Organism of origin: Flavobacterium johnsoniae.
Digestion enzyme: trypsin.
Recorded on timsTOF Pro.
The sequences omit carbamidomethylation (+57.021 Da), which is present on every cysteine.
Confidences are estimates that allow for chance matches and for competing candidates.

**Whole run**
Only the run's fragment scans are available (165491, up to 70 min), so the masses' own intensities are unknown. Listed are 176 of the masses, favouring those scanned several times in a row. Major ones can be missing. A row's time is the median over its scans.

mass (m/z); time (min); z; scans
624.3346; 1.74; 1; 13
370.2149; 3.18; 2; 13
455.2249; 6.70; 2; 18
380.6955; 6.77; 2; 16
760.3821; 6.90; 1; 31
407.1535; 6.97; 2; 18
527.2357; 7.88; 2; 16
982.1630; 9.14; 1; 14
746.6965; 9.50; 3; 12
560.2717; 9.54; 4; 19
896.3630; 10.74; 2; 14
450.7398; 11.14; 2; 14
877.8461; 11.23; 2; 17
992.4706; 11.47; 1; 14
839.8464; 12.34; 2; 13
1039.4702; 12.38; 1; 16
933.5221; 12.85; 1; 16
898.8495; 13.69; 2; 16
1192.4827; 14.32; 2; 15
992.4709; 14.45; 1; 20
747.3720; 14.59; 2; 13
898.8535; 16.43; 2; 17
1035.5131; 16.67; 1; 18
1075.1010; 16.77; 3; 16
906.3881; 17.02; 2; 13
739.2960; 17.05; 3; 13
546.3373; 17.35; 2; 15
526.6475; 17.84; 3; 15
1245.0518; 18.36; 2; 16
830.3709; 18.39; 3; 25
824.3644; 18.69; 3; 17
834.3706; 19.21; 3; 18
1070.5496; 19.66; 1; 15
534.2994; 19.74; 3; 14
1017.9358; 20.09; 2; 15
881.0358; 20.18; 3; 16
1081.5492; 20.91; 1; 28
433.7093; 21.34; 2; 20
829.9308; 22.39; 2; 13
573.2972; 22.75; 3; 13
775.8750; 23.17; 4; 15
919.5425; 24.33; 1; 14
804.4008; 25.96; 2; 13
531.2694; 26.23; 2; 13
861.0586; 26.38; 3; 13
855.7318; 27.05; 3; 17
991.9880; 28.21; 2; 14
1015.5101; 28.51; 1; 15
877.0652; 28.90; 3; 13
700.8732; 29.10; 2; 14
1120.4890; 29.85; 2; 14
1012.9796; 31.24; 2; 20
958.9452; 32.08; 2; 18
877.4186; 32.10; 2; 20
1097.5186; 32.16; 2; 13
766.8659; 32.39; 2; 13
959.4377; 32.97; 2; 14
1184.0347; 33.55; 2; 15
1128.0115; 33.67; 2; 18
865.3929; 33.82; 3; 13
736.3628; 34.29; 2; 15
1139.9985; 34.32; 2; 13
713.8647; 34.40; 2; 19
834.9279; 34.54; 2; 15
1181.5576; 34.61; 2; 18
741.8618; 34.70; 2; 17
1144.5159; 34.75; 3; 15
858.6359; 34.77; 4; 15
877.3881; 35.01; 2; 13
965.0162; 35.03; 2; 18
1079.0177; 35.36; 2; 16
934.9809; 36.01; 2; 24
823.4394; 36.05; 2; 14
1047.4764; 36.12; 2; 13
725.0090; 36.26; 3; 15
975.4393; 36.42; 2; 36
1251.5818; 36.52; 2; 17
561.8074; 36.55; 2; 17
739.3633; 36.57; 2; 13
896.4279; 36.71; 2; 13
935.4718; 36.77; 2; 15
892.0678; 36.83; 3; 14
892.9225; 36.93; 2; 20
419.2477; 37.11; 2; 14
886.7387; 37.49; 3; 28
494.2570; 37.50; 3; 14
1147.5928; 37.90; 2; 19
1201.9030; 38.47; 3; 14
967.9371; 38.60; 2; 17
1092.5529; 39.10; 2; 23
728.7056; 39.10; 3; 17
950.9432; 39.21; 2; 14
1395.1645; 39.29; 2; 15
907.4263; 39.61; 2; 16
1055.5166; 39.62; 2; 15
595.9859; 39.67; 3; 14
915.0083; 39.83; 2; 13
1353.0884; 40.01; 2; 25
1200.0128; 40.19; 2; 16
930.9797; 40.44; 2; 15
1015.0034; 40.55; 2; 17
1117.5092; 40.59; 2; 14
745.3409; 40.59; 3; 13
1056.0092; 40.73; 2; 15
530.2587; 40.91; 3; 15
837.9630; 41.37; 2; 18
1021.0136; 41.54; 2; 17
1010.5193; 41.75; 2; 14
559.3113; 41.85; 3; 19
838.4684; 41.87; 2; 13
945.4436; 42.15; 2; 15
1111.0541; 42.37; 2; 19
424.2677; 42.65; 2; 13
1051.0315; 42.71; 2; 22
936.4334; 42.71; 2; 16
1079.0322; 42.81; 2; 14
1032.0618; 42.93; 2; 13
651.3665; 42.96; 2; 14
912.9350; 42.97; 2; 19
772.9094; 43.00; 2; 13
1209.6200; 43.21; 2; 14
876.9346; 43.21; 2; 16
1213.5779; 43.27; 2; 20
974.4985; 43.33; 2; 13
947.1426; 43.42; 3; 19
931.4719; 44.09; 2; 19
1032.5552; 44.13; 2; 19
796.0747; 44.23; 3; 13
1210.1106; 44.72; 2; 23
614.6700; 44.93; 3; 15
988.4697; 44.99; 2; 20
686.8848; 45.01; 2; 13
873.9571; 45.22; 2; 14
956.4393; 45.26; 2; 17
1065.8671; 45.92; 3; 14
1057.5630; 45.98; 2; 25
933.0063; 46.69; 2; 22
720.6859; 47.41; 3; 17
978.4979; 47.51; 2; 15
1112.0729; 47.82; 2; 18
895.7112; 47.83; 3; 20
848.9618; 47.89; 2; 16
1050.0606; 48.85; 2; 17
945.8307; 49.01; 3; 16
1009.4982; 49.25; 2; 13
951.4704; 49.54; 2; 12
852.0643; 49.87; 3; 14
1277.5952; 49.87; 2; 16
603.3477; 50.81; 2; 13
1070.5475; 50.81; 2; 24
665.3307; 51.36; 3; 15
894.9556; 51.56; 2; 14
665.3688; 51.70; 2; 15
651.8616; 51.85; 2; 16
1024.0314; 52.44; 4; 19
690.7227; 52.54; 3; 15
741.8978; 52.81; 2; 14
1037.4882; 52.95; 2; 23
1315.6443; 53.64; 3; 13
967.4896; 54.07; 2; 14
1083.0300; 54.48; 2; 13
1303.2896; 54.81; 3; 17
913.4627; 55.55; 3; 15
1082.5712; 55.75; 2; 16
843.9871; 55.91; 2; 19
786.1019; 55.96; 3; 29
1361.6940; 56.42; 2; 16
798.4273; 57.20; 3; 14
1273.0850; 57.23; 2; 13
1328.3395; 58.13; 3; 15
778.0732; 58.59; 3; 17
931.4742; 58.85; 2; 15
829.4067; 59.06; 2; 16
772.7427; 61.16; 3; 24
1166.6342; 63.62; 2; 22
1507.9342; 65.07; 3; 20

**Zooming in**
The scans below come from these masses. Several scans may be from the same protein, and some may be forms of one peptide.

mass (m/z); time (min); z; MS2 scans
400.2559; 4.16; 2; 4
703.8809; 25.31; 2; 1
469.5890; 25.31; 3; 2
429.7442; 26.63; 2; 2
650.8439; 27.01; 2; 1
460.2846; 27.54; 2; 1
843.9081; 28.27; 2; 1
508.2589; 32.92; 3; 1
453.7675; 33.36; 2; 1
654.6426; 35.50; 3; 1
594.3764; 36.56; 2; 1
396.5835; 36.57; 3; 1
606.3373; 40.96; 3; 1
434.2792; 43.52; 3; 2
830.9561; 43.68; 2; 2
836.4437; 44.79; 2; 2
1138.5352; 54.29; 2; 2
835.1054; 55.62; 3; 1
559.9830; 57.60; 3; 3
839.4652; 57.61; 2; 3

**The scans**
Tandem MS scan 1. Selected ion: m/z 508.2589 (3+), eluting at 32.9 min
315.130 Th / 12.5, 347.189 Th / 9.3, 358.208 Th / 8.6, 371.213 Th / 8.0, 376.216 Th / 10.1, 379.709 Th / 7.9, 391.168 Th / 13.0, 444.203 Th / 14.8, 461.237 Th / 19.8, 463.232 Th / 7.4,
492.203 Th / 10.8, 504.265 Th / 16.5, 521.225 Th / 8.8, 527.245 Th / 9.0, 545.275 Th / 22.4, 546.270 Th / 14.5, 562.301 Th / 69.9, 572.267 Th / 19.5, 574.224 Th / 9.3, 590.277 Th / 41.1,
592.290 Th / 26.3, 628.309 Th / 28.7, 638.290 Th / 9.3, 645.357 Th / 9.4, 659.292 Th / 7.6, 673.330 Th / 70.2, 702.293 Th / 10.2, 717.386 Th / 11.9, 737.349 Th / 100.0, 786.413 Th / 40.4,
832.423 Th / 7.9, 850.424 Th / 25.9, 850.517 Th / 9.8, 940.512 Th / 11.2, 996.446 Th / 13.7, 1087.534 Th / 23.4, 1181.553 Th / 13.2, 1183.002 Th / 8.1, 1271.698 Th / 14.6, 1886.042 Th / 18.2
Fragment annotation: y3 = 347.189 | y4 = 461.237 | y5 = 590.277 | y6 = 737.349 | y7 = 850.424 | b4 = 545.275 | b5 = 673.330 | b6 = 786.413 | y4-NH3 = 444.203 | y5-H2O = 572.267 | y7-H2O = 832.423 | internal NEA = 315.130
Match: KETWQIFENEAK (99%)
From: Heptosyltransferase-2 (SAMN05444388_105265, A0A1M5P7M6)

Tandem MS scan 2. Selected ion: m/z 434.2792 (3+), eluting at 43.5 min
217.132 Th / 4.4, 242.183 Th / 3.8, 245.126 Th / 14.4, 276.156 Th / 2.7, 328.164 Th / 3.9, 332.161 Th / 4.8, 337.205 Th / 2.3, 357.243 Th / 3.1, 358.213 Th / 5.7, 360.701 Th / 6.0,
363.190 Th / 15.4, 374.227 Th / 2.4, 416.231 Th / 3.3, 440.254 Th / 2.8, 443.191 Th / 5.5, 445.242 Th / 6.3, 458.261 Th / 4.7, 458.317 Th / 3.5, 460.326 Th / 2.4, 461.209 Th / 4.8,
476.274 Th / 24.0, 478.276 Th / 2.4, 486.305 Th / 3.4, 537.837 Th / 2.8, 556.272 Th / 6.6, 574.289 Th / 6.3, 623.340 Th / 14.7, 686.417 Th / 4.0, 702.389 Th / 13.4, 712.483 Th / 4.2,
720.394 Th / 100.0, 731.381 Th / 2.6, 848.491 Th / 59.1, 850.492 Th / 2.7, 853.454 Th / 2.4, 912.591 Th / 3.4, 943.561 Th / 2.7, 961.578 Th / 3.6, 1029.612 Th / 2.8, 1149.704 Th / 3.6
Fragment annotation: y2 = 276.156 | y3 = 363.190 | y4 = 476.274 | y5 = 623.340 | y6 = 720.394 | y6²⁺ = 360.701 | y7 = 848.491 | y8 = 961.578 | y9²⁺ = 537.837 | y4-H2O = 458.261 | y6-H2O = 702.389 | y7-NH3²⁺ = 416.231 | y8-H2O = 943.561 | internal PFI = 358.213 | internal PFISE = 574.289
Match: LLLLKPFISEK (99%)
From: Heptosyltransferase-2 (SAMN05444388_105265, A0A1M5P7M6)

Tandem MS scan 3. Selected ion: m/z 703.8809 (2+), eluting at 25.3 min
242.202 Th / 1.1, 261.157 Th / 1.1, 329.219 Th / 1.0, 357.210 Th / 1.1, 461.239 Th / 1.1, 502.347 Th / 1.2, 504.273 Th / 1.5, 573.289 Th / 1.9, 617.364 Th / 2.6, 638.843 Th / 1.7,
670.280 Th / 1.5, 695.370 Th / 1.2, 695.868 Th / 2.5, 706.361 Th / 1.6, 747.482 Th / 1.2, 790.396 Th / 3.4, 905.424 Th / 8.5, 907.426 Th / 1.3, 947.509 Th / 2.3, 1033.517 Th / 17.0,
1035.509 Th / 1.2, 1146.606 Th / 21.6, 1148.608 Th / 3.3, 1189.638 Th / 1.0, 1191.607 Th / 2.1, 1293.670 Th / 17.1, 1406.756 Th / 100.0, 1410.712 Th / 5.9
Fragment annotation: y4 = 461.239 | y7 = 790.396 | y8 = 905.424 | y9 = 1033.517 | y10 = 1146.606 | y11 = 1293.670 | b2 = 261.157 | b4 = 502.347 | b5 = 617.364 | precursor-NH3²⁺ = 695.370 | precursor = 1406.756
Match: IFLKDSEINEAK (99%)
From: Heptosyltransferase-2 (SAMN05444388_105265, A0A1M5P7M6)

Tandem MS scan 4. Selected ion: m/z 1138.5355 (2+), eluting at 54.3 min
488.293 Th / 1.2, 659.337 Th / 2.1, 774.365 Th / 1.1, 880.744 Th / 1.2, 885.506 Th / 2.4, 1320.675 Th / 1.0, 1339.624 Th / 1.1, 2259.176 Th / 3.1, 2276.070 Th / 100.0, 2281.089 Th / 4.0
Fragment annotation: y8 = 885.506 | y11 = 1339.624 | b6 = 659.337 | b7 = 774.365 | precursor = 2276.070
Match: FPDSVIDYMCYPNSIDVLK (60%)
From: Heptosyltransferase-2 (SAMN05444388_105265, A0A1M5P7M6), if the peptide is right

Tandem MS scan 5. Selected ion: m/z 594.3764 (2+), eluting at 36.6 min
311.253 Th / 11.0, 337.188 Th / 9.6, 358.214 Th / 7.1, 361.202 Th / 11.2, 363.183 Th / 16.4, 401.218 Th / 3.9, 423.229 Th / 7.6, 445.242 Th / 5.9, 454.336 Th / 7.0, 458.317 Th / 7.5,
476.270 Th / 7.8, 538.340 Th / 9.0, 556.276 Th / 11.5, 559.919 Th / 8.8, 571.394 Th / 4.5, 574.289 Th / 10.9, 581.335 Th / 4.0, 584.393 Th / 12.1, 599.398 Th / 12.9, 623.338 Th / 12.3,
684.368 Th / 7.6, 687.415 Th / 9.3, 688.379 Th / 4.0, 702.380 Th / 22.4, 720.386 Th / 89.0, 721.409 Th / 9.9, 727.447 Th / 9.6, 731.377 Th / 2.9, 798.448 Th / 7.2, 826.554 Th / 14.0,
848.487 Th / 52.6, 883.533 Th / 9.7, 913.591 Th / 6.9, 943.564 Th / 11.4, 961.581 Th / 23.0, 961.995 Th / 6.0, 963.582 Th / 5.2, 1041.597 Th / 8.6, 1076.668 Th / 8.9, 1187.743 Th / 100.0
Compared with scan 2, this peptide measures about 113.08 Da lighter. Shared peaks include that scan's y3, y4, y5, y6, y7 and y8.
Fragment annotation: y3 = 363.183 | y4 = 476.270 | y5 = 623.338 | y6 = 720.386 | y7 = 848.487 | y8 = 961.581 | y6-H2O = 702.380 | y8-H2O = 943.564 | precursor = 1187.743 | internal PFI = 358.214 | internal PFIS = 445.242 | internal PFISE = 574.289
Match: LLLKPFISEK (99%)
From: Heptosyltransferase-2 (SAMN05444388_105265, A0A1M5P7M6)

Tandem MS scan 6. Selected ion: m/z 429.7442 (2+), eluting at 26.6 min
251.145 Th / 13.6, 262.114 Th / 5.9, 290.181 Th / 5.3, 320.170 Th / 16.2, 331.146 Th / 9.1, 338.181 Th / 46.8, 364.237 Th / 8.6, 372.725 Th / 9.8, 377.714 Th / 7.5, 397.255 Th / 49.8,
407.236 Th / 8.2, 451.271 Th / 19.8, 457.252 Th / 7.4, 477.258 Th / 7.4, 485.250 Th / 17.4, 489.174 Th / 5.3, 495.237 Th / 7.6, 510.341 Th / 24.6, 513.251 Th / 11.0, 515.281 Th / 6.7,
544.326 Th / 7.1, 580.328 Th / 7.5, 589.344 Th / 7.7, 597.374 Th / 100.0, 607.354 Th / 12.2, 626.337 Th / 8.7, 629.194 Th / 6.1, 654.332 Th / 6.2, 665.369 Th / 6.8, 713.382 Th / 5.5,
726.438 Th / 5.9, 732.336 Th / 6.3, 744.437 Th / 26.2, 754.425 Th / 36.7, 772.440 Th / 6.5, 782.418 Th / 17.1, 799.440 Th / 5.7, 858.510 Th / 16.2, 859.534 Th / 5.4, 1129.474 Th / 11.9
Fragment annotation: y3 = 397.255 | y4 = 510.341 | y5 = 597.374 | y6 = 744.437 | y6²⁺ = 372.725 | b2 = 262.114 | y5-H2O²⁺ = 290.181 | y6-H2O = 726.438 | b3-H2O = 331.146 | internal SIH-H2O = 320.170 | internal SIH = 338.181 | internal IHL = 364.237 | internal FSIH = 485.250
Match: NFSIHLK (95%)
From: Heptosyltransferase-2 (SAMN05444388_105265, A0A1M5P7M6)

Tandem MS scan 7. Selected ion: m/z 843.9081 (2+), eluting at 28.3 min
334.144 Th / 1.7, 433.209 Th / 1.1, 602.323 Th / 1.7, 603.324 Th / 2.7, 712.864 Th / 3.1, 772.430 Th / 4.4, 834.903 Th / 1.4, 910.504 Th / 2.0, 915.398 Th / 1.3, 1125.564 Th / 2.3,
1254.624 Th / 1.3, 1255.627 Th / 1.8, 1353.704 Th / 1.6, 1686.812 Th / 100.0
Fragment annotation: y5 = 602.323 | y7 = 772.430 | y10 = 1125.564 | y11 = 1254.624 | y13²⁺ = 712.864 | b3 = 334.144 | b4 = 433.209 | b8 = 915.398 | precursor-H2O²⁺ = 834.903 | precursor = 1686.812 | y11 M+1 = 1255.627
Match: FDAVESEHGLAIENR (90%)
From: Heptosyltransferase-2 (SAMN05444388_105265, A0A1M5P7M6)

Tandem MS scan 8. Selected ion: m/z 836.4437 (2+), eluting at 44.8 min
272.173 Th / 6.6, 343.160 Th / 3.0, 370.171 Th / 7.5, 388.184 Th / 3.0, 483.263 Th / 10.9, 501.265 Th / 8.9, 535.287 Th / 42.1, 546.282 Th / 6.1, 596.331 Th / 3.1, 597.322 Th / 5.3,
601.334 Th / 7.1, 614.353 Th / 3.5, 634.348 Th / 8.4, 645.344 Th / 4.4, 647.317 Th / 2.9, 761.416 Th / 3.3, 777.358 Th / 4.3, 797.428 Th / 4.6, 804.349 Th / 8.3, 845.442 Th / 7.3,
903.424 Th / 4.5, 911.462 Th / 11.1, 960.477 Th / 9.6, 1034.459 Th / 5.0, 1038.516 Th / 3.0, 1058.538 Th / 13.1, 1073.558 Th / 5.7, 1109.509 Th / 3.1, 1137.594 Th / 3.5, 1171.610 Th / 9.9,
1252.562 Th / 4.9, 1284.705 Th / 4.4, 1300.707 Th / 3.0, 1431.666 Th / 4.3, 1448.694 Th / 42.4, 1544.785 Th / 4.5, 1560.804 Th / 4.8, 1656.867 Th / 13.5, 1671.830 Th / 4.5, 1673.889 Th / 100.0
Fragment annotation: y4 = 535.287 | y5 = 634.348 | y6 = 797.428 | y7 = 911.462 | y8 = 1058.538 | y9 = 1171.610 | y10 = 1284.705 | b4 = 388.184 | b5 = 501.265 | b6 = 614.353 | b7 = 761.416 | b9 = 1038.516 | b10 = 1137.594 | b4-H2O = 370.171 | b5-H2O = 483.263 | b6-H2O = 596.331 | b6-NH3 = 597.322
Match: TNATIIFNYVPYQK (99%)
From: Heptosyltransferase-2 (SAMN05444388_105265, A0A1M5P7M6)

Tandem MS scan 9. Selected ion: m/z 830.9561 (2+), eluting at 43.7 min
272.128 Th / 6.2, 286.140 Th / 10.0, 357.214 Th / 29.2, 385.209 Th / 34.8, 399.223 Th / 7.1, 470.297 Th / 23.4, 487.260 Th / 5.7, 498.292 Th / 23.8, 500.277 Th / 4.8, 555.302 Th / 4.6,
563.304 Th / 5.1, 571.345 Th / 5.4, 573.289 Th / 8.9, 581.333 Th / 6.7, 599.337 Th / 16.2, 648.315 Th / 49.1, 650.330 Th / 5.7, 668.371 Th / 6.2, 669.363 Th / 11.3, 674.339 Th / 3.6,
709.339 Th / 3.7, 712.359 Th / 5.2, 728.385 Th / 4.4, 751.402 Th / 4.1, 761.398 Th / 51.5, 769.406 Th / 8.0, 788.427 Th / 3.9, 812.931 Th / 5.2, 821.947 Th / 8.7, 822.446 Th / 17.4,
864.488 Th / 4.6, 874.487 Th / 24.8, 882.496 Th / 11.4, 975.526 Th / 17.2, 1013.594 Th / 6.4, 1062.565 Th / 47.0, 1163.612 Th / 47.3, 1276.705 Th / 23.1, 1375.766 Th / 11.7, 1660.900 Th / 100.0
Fragment annotation: y5 = 648.315 | y6 = 761.398 | y7 = 874.487 | y8 = 975.526 | y9 = 1062.565 | y10 = 1163.612 | y11 = 1276.705 | y12 = 1375.766 | b3 = 286.140 | b4 = 385.209 | b5 = 498.292 | b6 = 599.337 | b10 = 1013.594 | y3-NH3 = 357.214 | b6-H2O = 581.333 | b7-H2O = 668.371 | b8-H2O = 769.406 | b9-H2O = 882.496 | a5 = 470.297 | a6 = 571.345 | precursor-H2O²⁺ = 821.947 | precursor-NH3²⁺ = 822.446 | precursor = 1660.900
Match: IGDVLTSTIICNNLK (99%)
From: Heptosyltransferase-2 (SAMN05444388_105265, A0A1M5P7M6)

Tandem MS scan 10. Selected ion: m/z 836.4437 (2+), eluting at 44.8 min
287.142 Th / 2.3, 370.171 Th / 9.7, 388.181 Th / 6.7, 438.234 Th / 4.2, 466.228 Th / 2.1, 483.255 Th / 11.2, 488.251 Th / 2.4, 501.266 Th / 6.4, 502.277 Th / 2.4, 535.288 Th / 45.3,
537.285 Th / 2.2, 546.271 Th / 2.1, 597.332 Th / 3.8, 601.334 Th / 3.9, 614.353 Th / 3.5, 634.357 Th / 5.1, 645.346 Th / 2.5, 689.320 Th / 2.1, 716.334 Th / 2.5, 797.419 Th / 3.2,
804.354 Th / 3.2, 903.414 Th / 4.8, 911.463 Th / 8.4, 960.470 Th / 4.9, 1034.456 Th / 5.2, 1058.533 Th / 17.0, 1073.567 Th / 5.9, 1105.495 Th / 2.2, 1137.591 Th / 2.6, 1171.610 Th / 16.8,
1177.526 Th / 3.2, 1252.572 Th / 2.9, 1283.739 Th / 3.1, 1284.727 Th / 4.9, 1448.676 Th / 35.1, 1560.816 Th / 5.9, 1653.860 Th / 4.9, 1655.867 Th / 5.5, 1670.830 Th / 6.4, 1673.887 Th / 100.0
The same precursor as scan 8 and at about the same time. Recurring here: that scan's b6, b10, y4, y5, y6, y7, y8 and y9.
Fragment annotation: y3 = 438.234 | y4 = 535.288 | y5 = 634.357 | y6 = 797.419 | y7 = 911.463 | y8 = 1058.533 | y9 = 1171.610 | b4 = 388.181 | b5 = 501.266 | b6 = 614.353 | b10 = 1137.591 | b4-H2O = 370.171 | b5-H2O = 483.255 | b6-NH3 = 597.332 | internal VPYQ = 488.251
Match: TNATIIFNYVPYQK (99%)
From: Heptosyltransferase-2 (SAMN05444388_105265, A0A1M5P7M6)

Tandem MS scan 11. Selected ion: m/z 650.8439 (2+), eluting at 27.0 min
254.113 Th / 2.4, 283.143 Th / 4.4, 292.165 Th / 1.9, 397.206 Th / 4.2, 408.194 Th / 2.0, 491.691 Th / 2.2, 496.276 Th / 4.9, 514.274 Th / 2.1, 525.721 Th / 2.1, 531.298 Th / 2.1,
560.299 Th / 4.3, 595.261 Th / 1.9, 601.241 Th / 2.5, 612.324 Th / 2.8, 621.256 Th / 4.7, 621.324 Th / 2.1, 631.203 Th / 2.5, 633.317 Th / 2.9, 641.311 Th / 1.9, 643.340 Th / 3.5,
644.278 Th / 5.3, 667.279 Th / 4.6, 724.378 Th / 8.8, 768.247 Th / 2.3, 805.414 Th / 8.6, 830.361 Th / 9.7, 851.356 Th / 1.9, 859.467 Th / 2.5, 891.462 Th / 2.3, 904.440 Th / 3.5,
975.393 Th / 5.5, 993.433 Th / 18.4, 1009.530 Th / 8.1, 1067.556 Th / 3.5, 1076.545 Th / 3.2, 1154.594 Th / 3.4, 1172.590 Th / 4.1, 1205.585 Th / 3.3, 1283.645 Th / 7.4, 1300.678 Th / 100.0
Fragment annotation: y3 = 397.206 | y4 = 496.276 | y6 = 724.378 | y9 = 1009.530 | y10 = 1172.590 | b2 = 292.165 | b7 = 805.414 | b9 = 1067.556 | b10 = 1154.594 | precursor = 1300.678
Match: KYDAVIDVYSK (99%)
From: Heptosyltransferase-2 (SAMN05444388_105265, A0A1M5P7M6)

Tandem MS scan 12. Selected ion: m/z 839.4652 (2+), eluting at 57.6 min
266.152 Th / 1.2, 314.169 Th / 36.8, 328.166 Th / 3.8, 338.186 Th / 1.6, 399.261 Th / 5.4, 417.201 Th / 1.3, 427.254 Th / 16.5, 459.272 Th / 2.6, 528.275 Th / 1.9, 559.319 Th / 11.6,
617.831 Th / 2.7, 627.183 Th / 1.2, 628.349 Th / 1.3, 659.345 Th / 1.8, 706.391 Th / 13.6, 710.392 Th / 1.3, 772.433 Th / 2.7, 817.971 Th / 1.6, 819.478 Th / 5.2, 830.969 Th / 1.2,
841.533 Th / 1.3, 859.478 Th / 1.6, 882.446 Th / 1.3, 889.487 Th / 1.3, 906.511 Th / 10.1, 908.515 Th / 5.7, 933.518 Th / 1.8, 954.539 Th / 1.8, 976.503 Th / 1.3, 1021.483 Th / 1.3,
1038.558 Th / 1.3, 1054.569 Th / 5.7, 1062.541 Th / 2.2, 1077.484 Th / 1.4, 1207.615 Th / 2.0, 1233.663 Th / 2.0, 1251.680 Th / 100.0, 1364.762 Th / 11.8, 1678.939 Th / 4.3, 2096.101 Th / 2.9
Fragment annotation: y5 = 559.319 | y6 = 706.391 | y7 = 819.478 | y8 = 906.511 | y11 = 1251.680 | y12 = 1364.762 | b3 = 314.169 | b4 = 427.254 | b7 = 772.433 | y8-NH3 = 889.487 | y11-H2O = 1233.663 | y11-NH3²⁺ = 617.831 | b9-H2O = 954.539 | a4 = 399.261
Match: ALEIPTFSIFTPSVR (90%)
From: Heptosyltransferase-2 (SAMN05444388_105265, A0A1M5P7M6)

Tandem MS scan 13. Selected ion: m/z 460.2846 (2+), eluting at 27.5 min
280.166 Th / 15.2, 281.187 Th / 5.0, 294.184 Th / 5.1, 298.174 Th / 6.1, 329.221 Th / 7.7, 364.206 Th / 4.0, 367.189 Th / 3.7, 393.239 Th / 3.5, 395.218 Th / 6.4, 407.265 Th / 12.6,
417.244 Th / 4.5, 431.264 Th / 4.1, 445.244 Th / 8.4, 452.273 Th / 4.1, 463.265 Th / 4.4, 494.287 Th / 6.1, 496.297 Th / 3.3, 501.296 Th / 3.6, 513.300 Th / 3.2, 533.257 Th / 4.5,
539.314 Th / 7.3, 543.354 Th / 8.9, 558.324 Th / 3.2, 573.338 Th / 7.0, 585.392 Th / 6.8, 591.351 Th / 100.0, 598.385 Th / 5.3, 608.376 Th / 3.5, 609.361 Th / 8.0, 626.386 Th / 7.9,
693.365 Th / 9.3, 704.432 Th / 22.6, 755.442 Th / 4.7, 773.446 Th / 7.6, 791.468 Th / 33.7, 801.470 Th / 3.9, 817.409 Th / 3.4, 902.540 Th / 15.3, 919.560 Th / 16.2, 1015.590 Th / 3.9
Fragment annotation: y2 = 294.184 | y3 = 407.265 | y5 = 591.351 | y6 = 704.432 | y7 = 791.468 | b3 = 329.221 | b5 = 513.300 | b6 = 626.386 | b7 = 773.446 | y5-H2O = 573.338 | b6-H2O = 608.376 | b6-NH3 = 609.361 | b7-H2O = 755.442 | precursor = 919.560 | internal SIP-H2O = 280.166 | internal SIP = 298.174 | internal PSLF = 445.244
Match: KSIPSLFK (99%)
From: Heptosyltransferase-2 (SAMN05444388_105265, A0A1M5P7M6)

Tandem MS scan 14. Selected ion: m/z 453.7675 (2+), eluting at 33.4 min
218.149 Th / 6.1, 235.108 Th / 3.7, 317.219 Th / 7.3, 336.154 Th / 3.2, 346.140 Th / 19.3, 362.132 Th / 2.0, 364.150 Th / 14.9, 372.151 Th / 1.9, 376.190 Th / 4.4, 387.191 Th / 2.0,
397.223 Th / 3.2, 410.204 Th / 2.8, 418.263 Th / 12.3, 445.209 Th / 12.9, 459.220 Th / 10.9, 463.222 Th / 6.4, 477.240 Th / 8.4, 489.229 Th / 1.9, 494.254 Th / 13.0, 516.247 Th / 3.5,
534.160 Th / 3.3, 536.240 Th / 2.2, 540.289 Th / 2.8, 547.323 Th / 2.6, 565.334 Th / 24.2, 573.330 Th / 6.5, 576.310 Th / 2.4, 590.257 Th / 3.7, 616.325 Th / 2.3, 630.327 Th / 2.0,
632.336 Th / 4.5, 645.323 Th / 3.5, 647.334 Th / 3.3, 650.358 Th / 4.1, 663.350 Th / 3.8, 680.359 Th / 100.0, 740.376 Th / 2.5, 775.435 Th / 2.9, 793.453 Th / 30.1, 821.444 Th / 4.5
Fragment annotation: y2 = 218.149 | y3 = 317.219 | y4 = 418.263 | y5 = 565.334 | y6 = 680.359 | y7 = 793.453 | y7²⁺ = 397.223 | y5-H2O = 547.323 | y7-H2O = 775.435 | internal DFT-H2O = 346.140 | internal DFT = 364.150
Match: IIDFTVAK (99%)
From: Heptosyltransferase-2 (SAMN05444388_105265, A0A1M5P7M6)

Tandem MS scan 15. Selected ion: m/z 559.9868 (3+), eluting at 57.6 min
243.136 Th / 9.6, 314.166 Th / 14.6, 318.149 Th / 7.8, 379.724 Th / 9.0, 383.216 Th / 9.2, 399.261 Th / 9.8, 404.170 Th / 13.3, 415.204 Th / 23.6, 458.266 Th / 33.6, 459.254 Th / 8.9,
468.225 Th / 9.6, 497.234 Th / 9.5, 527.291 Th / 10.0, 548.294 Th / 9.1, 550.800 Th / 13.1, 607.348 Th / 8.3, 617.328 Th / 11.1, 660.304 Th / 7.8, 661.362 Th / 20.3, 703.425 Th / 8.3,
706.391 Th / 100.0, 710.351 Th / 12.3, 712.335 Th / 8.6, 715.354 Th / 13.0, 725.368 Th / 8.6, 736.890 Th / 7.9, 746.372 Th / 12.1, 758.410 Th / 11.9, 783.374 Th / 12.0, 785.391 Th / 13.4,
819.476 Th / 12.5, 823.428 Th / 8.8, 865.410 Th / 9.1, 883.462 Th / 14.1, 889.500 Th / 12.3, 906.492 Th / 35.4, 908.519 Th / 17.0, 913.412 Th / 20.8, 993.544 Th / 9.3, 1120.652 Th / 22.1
The same neutral mass as scan 12, in a different charge state and at about the same time. Recurring here: that scan's b3, y6, y7 and y8.
Fragment annotation: y4 = 458.266 | y6 = 706.391 | y7 = 819.476 | y8 = 906.492 | y9²⁺ = 527.291 | b3 = 314.166 | y11-H2O²⁺ = 617.328 | b6-H2O = 607.348 | internal IPTF = 459.254
Match: ALEIPTFSIFTPSVR (90%)
From: Heptosyltransferase-2 (SAMN05444388_105265, A0A1M5P7M6)

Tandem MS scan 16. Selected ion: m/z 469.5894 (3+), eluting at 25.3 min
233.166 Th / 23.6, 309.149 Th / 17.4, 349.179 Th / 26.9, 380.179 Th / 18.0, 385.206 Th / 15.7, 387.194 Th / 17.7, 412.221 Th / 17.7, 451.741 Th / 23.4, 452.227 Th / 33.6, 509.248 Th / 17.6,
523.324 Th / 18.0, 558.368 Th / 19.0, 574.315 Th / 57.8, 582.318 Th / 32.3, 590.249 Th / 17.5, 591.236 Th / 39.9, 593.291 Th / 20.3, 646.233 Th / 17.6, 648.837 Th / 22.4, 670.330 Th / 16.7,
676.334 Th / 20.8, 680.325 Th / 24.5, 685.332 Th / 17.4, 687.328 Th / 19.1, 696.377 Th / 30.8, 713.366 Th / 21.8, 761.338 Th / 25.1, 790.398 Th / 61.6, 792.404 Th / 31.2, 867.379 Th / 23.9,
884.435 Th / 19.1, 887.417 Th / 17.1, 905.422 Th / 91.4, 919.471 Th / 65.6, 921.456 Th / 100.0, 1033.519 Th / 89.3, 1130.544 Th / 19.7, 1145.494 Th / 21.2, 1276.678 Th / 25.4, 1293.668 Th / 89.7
The same neutral mass as scan 3, at another charge and at about the same time. Recurring here: that scan's y7, y8, y9 and y11.
Fragment annotation: y5 = 574.315 | y7 = 790.398 | y8 = 905.422 | y9 = 1033.519 | y11 = 1293.668 | y8-H2O = 887.417 | a2 = 233.166
Match: IFLKDSEINEAK (90%)
From: Heptosyltransferase-2 (SAMN05444388_105265, A0A1M5P7M6)

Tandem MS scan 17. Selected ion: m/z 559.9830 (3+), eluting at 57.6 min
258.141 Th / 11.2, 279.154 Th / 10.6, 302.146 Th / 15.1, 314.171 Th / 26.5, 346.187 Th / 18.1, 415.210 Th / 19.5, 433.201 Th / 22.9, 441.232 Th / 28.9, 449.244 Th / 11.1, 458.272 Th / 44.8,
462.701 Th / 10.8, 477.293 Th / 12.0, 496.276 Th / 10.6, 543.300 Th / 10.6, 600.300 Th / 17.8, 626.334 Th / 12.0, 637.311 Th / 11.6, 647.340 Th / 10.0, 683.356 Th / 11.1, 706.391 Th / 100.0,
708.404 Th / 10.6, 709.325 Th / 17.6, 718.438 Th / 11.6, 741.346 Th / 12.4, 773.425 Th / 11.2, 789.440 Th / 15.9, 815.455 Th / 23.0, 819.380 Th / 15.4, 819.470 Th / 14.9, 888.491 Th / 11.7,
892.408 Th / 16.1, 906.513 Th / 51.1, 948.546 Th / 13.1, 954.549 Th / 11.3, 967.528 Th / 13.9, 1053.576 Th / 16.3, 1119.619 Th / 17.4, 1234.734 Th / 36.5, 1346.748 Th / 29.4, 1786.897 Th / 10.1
The same neutral mass as scan 12, in a different charge state and at about the same time. Recurring here: scan 12's b3, y6, y7 and y8.
Fragment annotation: y4 = 458.272 | y6 = 706.391 | y7 = 819.470 | y8 = 906.513 | y9 = 1053.576 | y11²⁺ = 626.334 | b3 = 314.171 | b10 = 1119.619 | y8-H2O = 888.491 | y12-H2O = 1346.748 | internal EIPT = 441.232
Match: ALEIPTFSIFTPSVR (99%)
From: Heptosyltransferase-2 (SAMN05444388_105265, A0A1M5P7M6)

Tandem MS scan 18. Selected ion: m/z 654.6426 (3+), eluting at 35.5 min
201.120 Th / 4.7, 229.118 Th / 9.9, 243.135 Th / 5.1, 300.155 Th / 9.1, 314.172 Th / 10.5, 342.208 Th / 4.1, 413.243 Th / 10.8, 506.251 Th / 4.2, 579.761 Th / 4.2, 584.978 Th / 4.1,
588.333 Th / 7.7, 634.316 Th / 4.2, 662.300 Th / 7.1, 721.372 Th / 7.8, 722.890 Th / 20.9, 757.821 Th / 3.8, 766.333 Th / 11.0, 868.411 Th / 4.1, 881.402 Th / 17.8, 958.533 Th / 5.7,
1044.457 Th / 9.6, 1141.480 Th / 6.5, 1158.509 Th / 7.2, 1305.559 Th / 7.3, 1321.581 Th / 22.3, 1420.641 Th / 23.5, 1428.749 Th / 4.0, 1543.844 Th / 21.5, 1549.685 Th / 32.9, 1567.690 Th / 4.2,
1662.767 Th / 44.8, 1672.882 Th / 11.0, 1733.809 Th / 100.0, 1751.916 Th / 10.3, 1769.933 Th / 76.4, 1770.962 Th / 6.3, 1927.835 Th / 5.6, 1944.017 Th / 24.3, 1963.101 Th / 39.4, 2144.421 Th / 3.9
Fragment annotation: y6 = 721.372 | y7 = 881.402 | y8 = 1044.457 | y9 = 1158.509 | y9²⁺ = 579.761 | y10 = 1321.581 | y11 = 1420.641 | y12 = 1549.685 | y13 = 1662.767 | y14 = 1733.809 | b2 = 229.118 | b3 = 300.155 | b4 = 413.243 | y9-NH3 = 1141.480 | y12-H2O²⁺ = 766.333 | internal LE = 243.135 | internal ALE = 314.172
Match: DLALEVYNYCSEETKK (99%)
From: Heptosyltransferase-2 (SAMN05444388_105265, A0A1M5P7M6)

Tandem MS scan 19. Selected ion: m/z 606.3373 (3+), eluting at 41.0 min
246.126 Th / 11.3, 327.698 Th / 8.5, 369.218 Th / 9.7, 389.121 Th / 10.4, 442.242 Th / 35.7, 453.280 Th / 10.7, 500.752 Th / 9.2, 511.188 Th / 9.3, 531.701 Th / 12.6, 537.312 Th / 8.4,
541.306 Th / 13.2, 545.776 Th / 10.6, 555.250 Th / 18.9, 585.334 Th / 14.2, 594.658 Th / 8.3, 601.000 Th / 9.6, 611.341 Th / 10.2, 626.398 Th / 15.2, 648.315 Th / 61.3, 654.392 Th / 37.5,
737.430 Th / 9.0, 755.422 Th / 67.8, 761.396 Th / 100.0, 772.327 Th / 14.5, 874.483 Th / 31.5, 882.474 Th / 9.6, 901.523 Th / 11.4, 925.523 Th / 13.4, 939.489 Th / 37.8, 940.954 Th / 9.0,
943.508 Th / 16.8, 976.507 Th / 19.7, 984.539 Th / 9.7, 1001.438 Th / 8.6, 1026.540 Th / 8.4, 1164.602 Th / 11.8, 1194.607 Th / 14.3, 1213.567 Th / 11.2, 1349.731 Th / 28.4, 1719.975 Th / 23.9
Against scan 9, this peptide measures about 156.09 Da heavier. The peaks in common include that scan's y5, y6 and y7. Moved by the same mass: that scan's b3 to 442.242 (b4 here), b4 to 541.306 (b5 here), b5 to 654.392 (b6 here).
Fragment annotation: y5 = 648.315 | y6 = 761.396 | y7 = 874.483 | b4 = 442.242 | b5 = 541.306 | b6 = 654.392 | b6²⁺ = 327.698 | b9 = 943.508 | b7-H2O = 737.430 | b7-H2O²⁺ = 369.218 | b9-H2O = 925.523 | a6 = 626.398 | internal CNN = 389.121
Match: RIGDVLTSTIICNNLK (90%)
From: Heptosyltransferase-2 (SAMN05444388_105265, A0A1M5P7M6)

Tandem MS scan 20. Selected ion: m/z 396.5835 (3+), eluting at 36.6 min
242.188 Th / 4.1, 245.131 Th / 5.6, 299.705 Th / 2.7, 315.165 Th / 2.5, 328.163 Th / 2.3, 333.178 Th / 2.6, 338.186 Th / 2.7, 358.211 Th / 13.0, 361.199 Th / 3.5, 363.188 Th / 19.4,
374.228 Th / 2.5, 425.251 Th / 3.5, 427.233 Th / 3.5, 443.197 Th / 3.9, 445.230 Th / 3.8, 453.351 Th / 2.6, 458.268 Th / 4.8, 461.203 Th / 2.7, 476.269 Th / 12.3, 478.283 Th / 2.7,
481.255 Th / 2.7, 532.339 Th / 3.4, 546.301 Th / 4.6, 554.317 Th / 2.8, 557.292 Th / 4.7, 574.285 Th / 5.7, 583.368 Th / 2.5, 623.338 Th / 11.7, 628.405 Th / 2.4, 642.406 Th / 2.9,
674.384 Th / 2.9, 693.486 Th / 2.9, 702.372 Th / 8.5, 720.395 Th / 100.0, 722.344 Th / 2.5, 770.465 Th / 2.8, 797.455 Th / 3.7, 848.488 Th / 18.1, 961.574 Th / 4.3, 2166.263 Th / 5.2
Same neutral mass as scan 5, in a different charge state and at about the same time. Recurring here: that scan's y3, y4, y5, y6, y7 and y8.
Fragment annotation: y3 = 363.188 | y4 = 476.269 | y5 = 623.338 | y6 = 720.395 | y7 = 848.488 | y8 = 961.574 | internal LK = 242.188 | internal PF = 245.131 | internal PFI = 358.211 | internal PFISE = 574.285
Match: LLLKPFISEK (99%)
From: Heptosyltransferase-2 (SAMN05444388_105265, A0A1M5P7M6)

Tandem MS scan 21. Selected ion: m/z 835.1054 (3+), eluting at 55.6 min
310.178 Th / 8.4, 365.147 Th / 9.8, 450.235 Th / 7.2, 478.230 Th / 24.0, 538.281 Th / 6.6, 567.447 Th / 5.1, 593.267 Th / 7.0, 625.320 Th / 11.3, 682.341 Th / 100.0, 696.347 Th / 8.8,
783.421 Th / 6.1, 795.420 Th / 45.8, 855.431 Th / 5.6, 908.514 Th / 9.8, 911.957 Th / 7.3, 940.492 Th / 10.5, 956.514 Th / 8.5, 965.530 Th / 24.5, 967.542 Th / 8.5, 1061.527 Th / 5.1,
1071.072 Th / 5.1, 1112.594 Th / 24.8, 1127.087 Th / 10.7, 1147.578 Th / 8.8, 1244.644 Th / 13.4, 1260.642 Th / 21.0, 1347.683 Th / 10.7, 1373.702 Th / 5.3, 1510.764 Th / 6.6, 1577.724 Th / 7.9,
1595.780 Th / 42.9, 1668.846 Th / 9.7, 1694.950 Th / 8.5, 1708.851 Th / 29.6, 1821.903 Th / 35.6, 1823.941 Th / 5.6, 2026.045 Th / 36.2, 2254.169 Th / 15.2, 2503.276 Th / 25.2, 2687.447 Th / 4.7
Fragment annotation: y2 = 310.178 | y4 = 538.281 | y5 = 625.320 | y6 = 682.341 | y7 = 795.420 | y8 = 908.514 | y9 = 965.530 | y10 = 1112.594 | y15 = 1694.950 | y18 = 2026.045 | y20²⁺ = 1127.087 | b3 = 365.147 | b4 = 478.230 | b5 = 593.267 | b10 = 1147.578 | b11 = 1260.642 | b12²⁺ = 696.347 | b14 = 1595.780 | b15 = 1708.851 | b12-H2O = 1373.702 | a4 = 450.235 | precursor = 2503.276
Match: SYNIDSEKPLIMFGILGSEVYK (99%)
From: Heptosyltransferase-2 (SAMN05444388_105265, A0A1M5P7M6)

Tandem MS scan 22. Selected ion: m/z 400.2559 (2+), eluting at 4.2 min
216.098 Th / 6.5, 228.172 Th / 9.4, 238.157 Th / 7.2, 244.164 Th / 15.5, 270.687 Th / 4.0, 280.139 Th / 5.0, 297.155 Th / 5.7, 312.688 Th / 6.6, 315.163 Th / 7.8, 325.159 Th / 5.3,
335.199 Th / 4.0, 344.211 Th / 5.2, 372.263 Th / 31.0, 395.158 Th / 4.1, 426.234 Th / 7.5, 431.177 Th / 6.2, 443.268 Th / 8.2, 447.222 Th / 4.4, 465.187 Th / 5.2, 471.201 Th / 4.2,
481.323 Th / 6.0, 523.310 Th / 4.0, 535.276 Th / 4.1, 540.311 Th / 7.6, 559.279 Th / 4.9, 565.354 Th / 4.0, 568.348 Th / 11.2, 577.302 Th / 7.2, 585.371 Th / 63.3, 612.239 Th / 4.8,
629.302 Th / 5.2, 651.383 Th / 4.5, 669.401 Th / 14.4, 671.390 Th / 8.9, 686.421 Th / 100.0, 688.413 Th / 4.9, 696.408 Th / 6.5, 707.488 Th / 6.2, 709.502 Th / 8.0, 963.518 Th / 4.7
Fragment annotation: y2 = 244.164 | y3 = 372.263 | y5 = 585.371 | y6 = 686.421 | y5-NH3 = 568.348 | y6-NH3 = 669.401 | y6-NH3²⁺ = 335.199 | internal TN = 216.098 | internal VK = 228.172
Match: ITNVKPK (60%)
From: Heptosyltransferase-2 (SAMN05444388_105265, A0A1M5P7M6), if the peptide is right

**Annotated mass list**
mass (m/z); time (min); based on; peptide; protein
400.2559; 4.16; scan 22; ITNVKPK (uncertain); Heptosyltransferase-2 (A0A1M5P7M6), if the peptide is right
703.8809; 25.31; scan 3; IFLKDSEINEAK; Heptosyltransferase-2 (A0A1M5P7M6)
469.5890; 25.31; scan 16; IFLKDSEINEAK; Heptosyltransferase-2 (A0A1M5P7M6)
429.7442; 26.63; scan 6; NFSIHLK; Heptosyltransferase-2 (A0A1M5P7M6)
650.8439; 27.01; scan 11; KYDAVIDVYSK; Heptosyltransferase-2 (A0A1M5P7M6)
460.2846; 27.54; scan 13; KSIPSLFK; Heptosyltransferase-2 (A0A1M5P7M6)
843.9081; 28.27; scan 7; FDAVESEHGLAIENR; Heptosyltransferase-2 (A0A1M5P7M6)
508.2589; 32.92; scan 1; KETWQIFENEAK; Heptosyltransferase-2 (A0A1M5P7M6)
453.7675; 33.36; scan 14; IIDFTVAK; Heptosyltransferase-2 (A0A1M5P7M6)
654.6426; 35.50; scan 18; DLALEVYNYCSEETKK; Heptosyltransferase-2 (A0A1M5P7M6)
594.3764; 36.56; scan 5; LLLKPFISEK; Heptosyltransferase-2 (A0A1M5P7M6)
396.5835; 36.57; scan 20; LLLKPFISEK; Heptosyltransferase-2 (A0A1M5P7M6)
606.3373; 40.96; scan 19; RIGDVLTSTIICNNLK; Heptosyltransferase-2 (A0A1M5P7M6)
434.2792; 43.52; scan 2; LLLLKPFISEK; Heptosyltransferase-2 (A0A1M5P7M6)
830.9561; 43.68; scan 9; IGDVLTSTIICNNLK; Heptosyltransferase-2 (A0A1M5P7M6)
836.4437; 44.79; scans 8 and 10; TNATIIFNYVPYQK; Heptosyltransferase-2 (A0A1M5P7M6)
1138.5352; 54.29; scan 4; FPDSVIDYMCYPNSIDVLK (uncertain); Heptosyltransferase-2 (A0A1M5P7M6), if the peptide is right
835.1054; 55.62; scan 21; SYNIDSEKPLIMFGILGSEVYK; Heptosyltransferase-2 (A0A1M5P7M6)
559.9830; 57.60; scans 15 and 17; ALEIPTFSIFTPSVR; Heptosyltransferase-2 (A0A1M5P7M6)
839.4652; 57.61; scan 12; ALEIPTFSIFTPSVR; Heptosyltransferase-2 (A0A1M5P7M6)

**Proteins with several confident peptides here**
- Scans 1, 2, 3, 5, 6, 7, 8, 9, 10, 11, 12, 13, 14, 15, 16, 17, 18, 19, 20 and 21: 15 peptides of Heptosyltransferase-2 (SAMN05444388_105265, A0A1M5P7M6). These scans cover residues 10-25, 63-70, 79-89, 123-148, 156-167, 172-193, 203-240 and 277-310 of its 354 residues. Scans 4 and 22 may belong here too.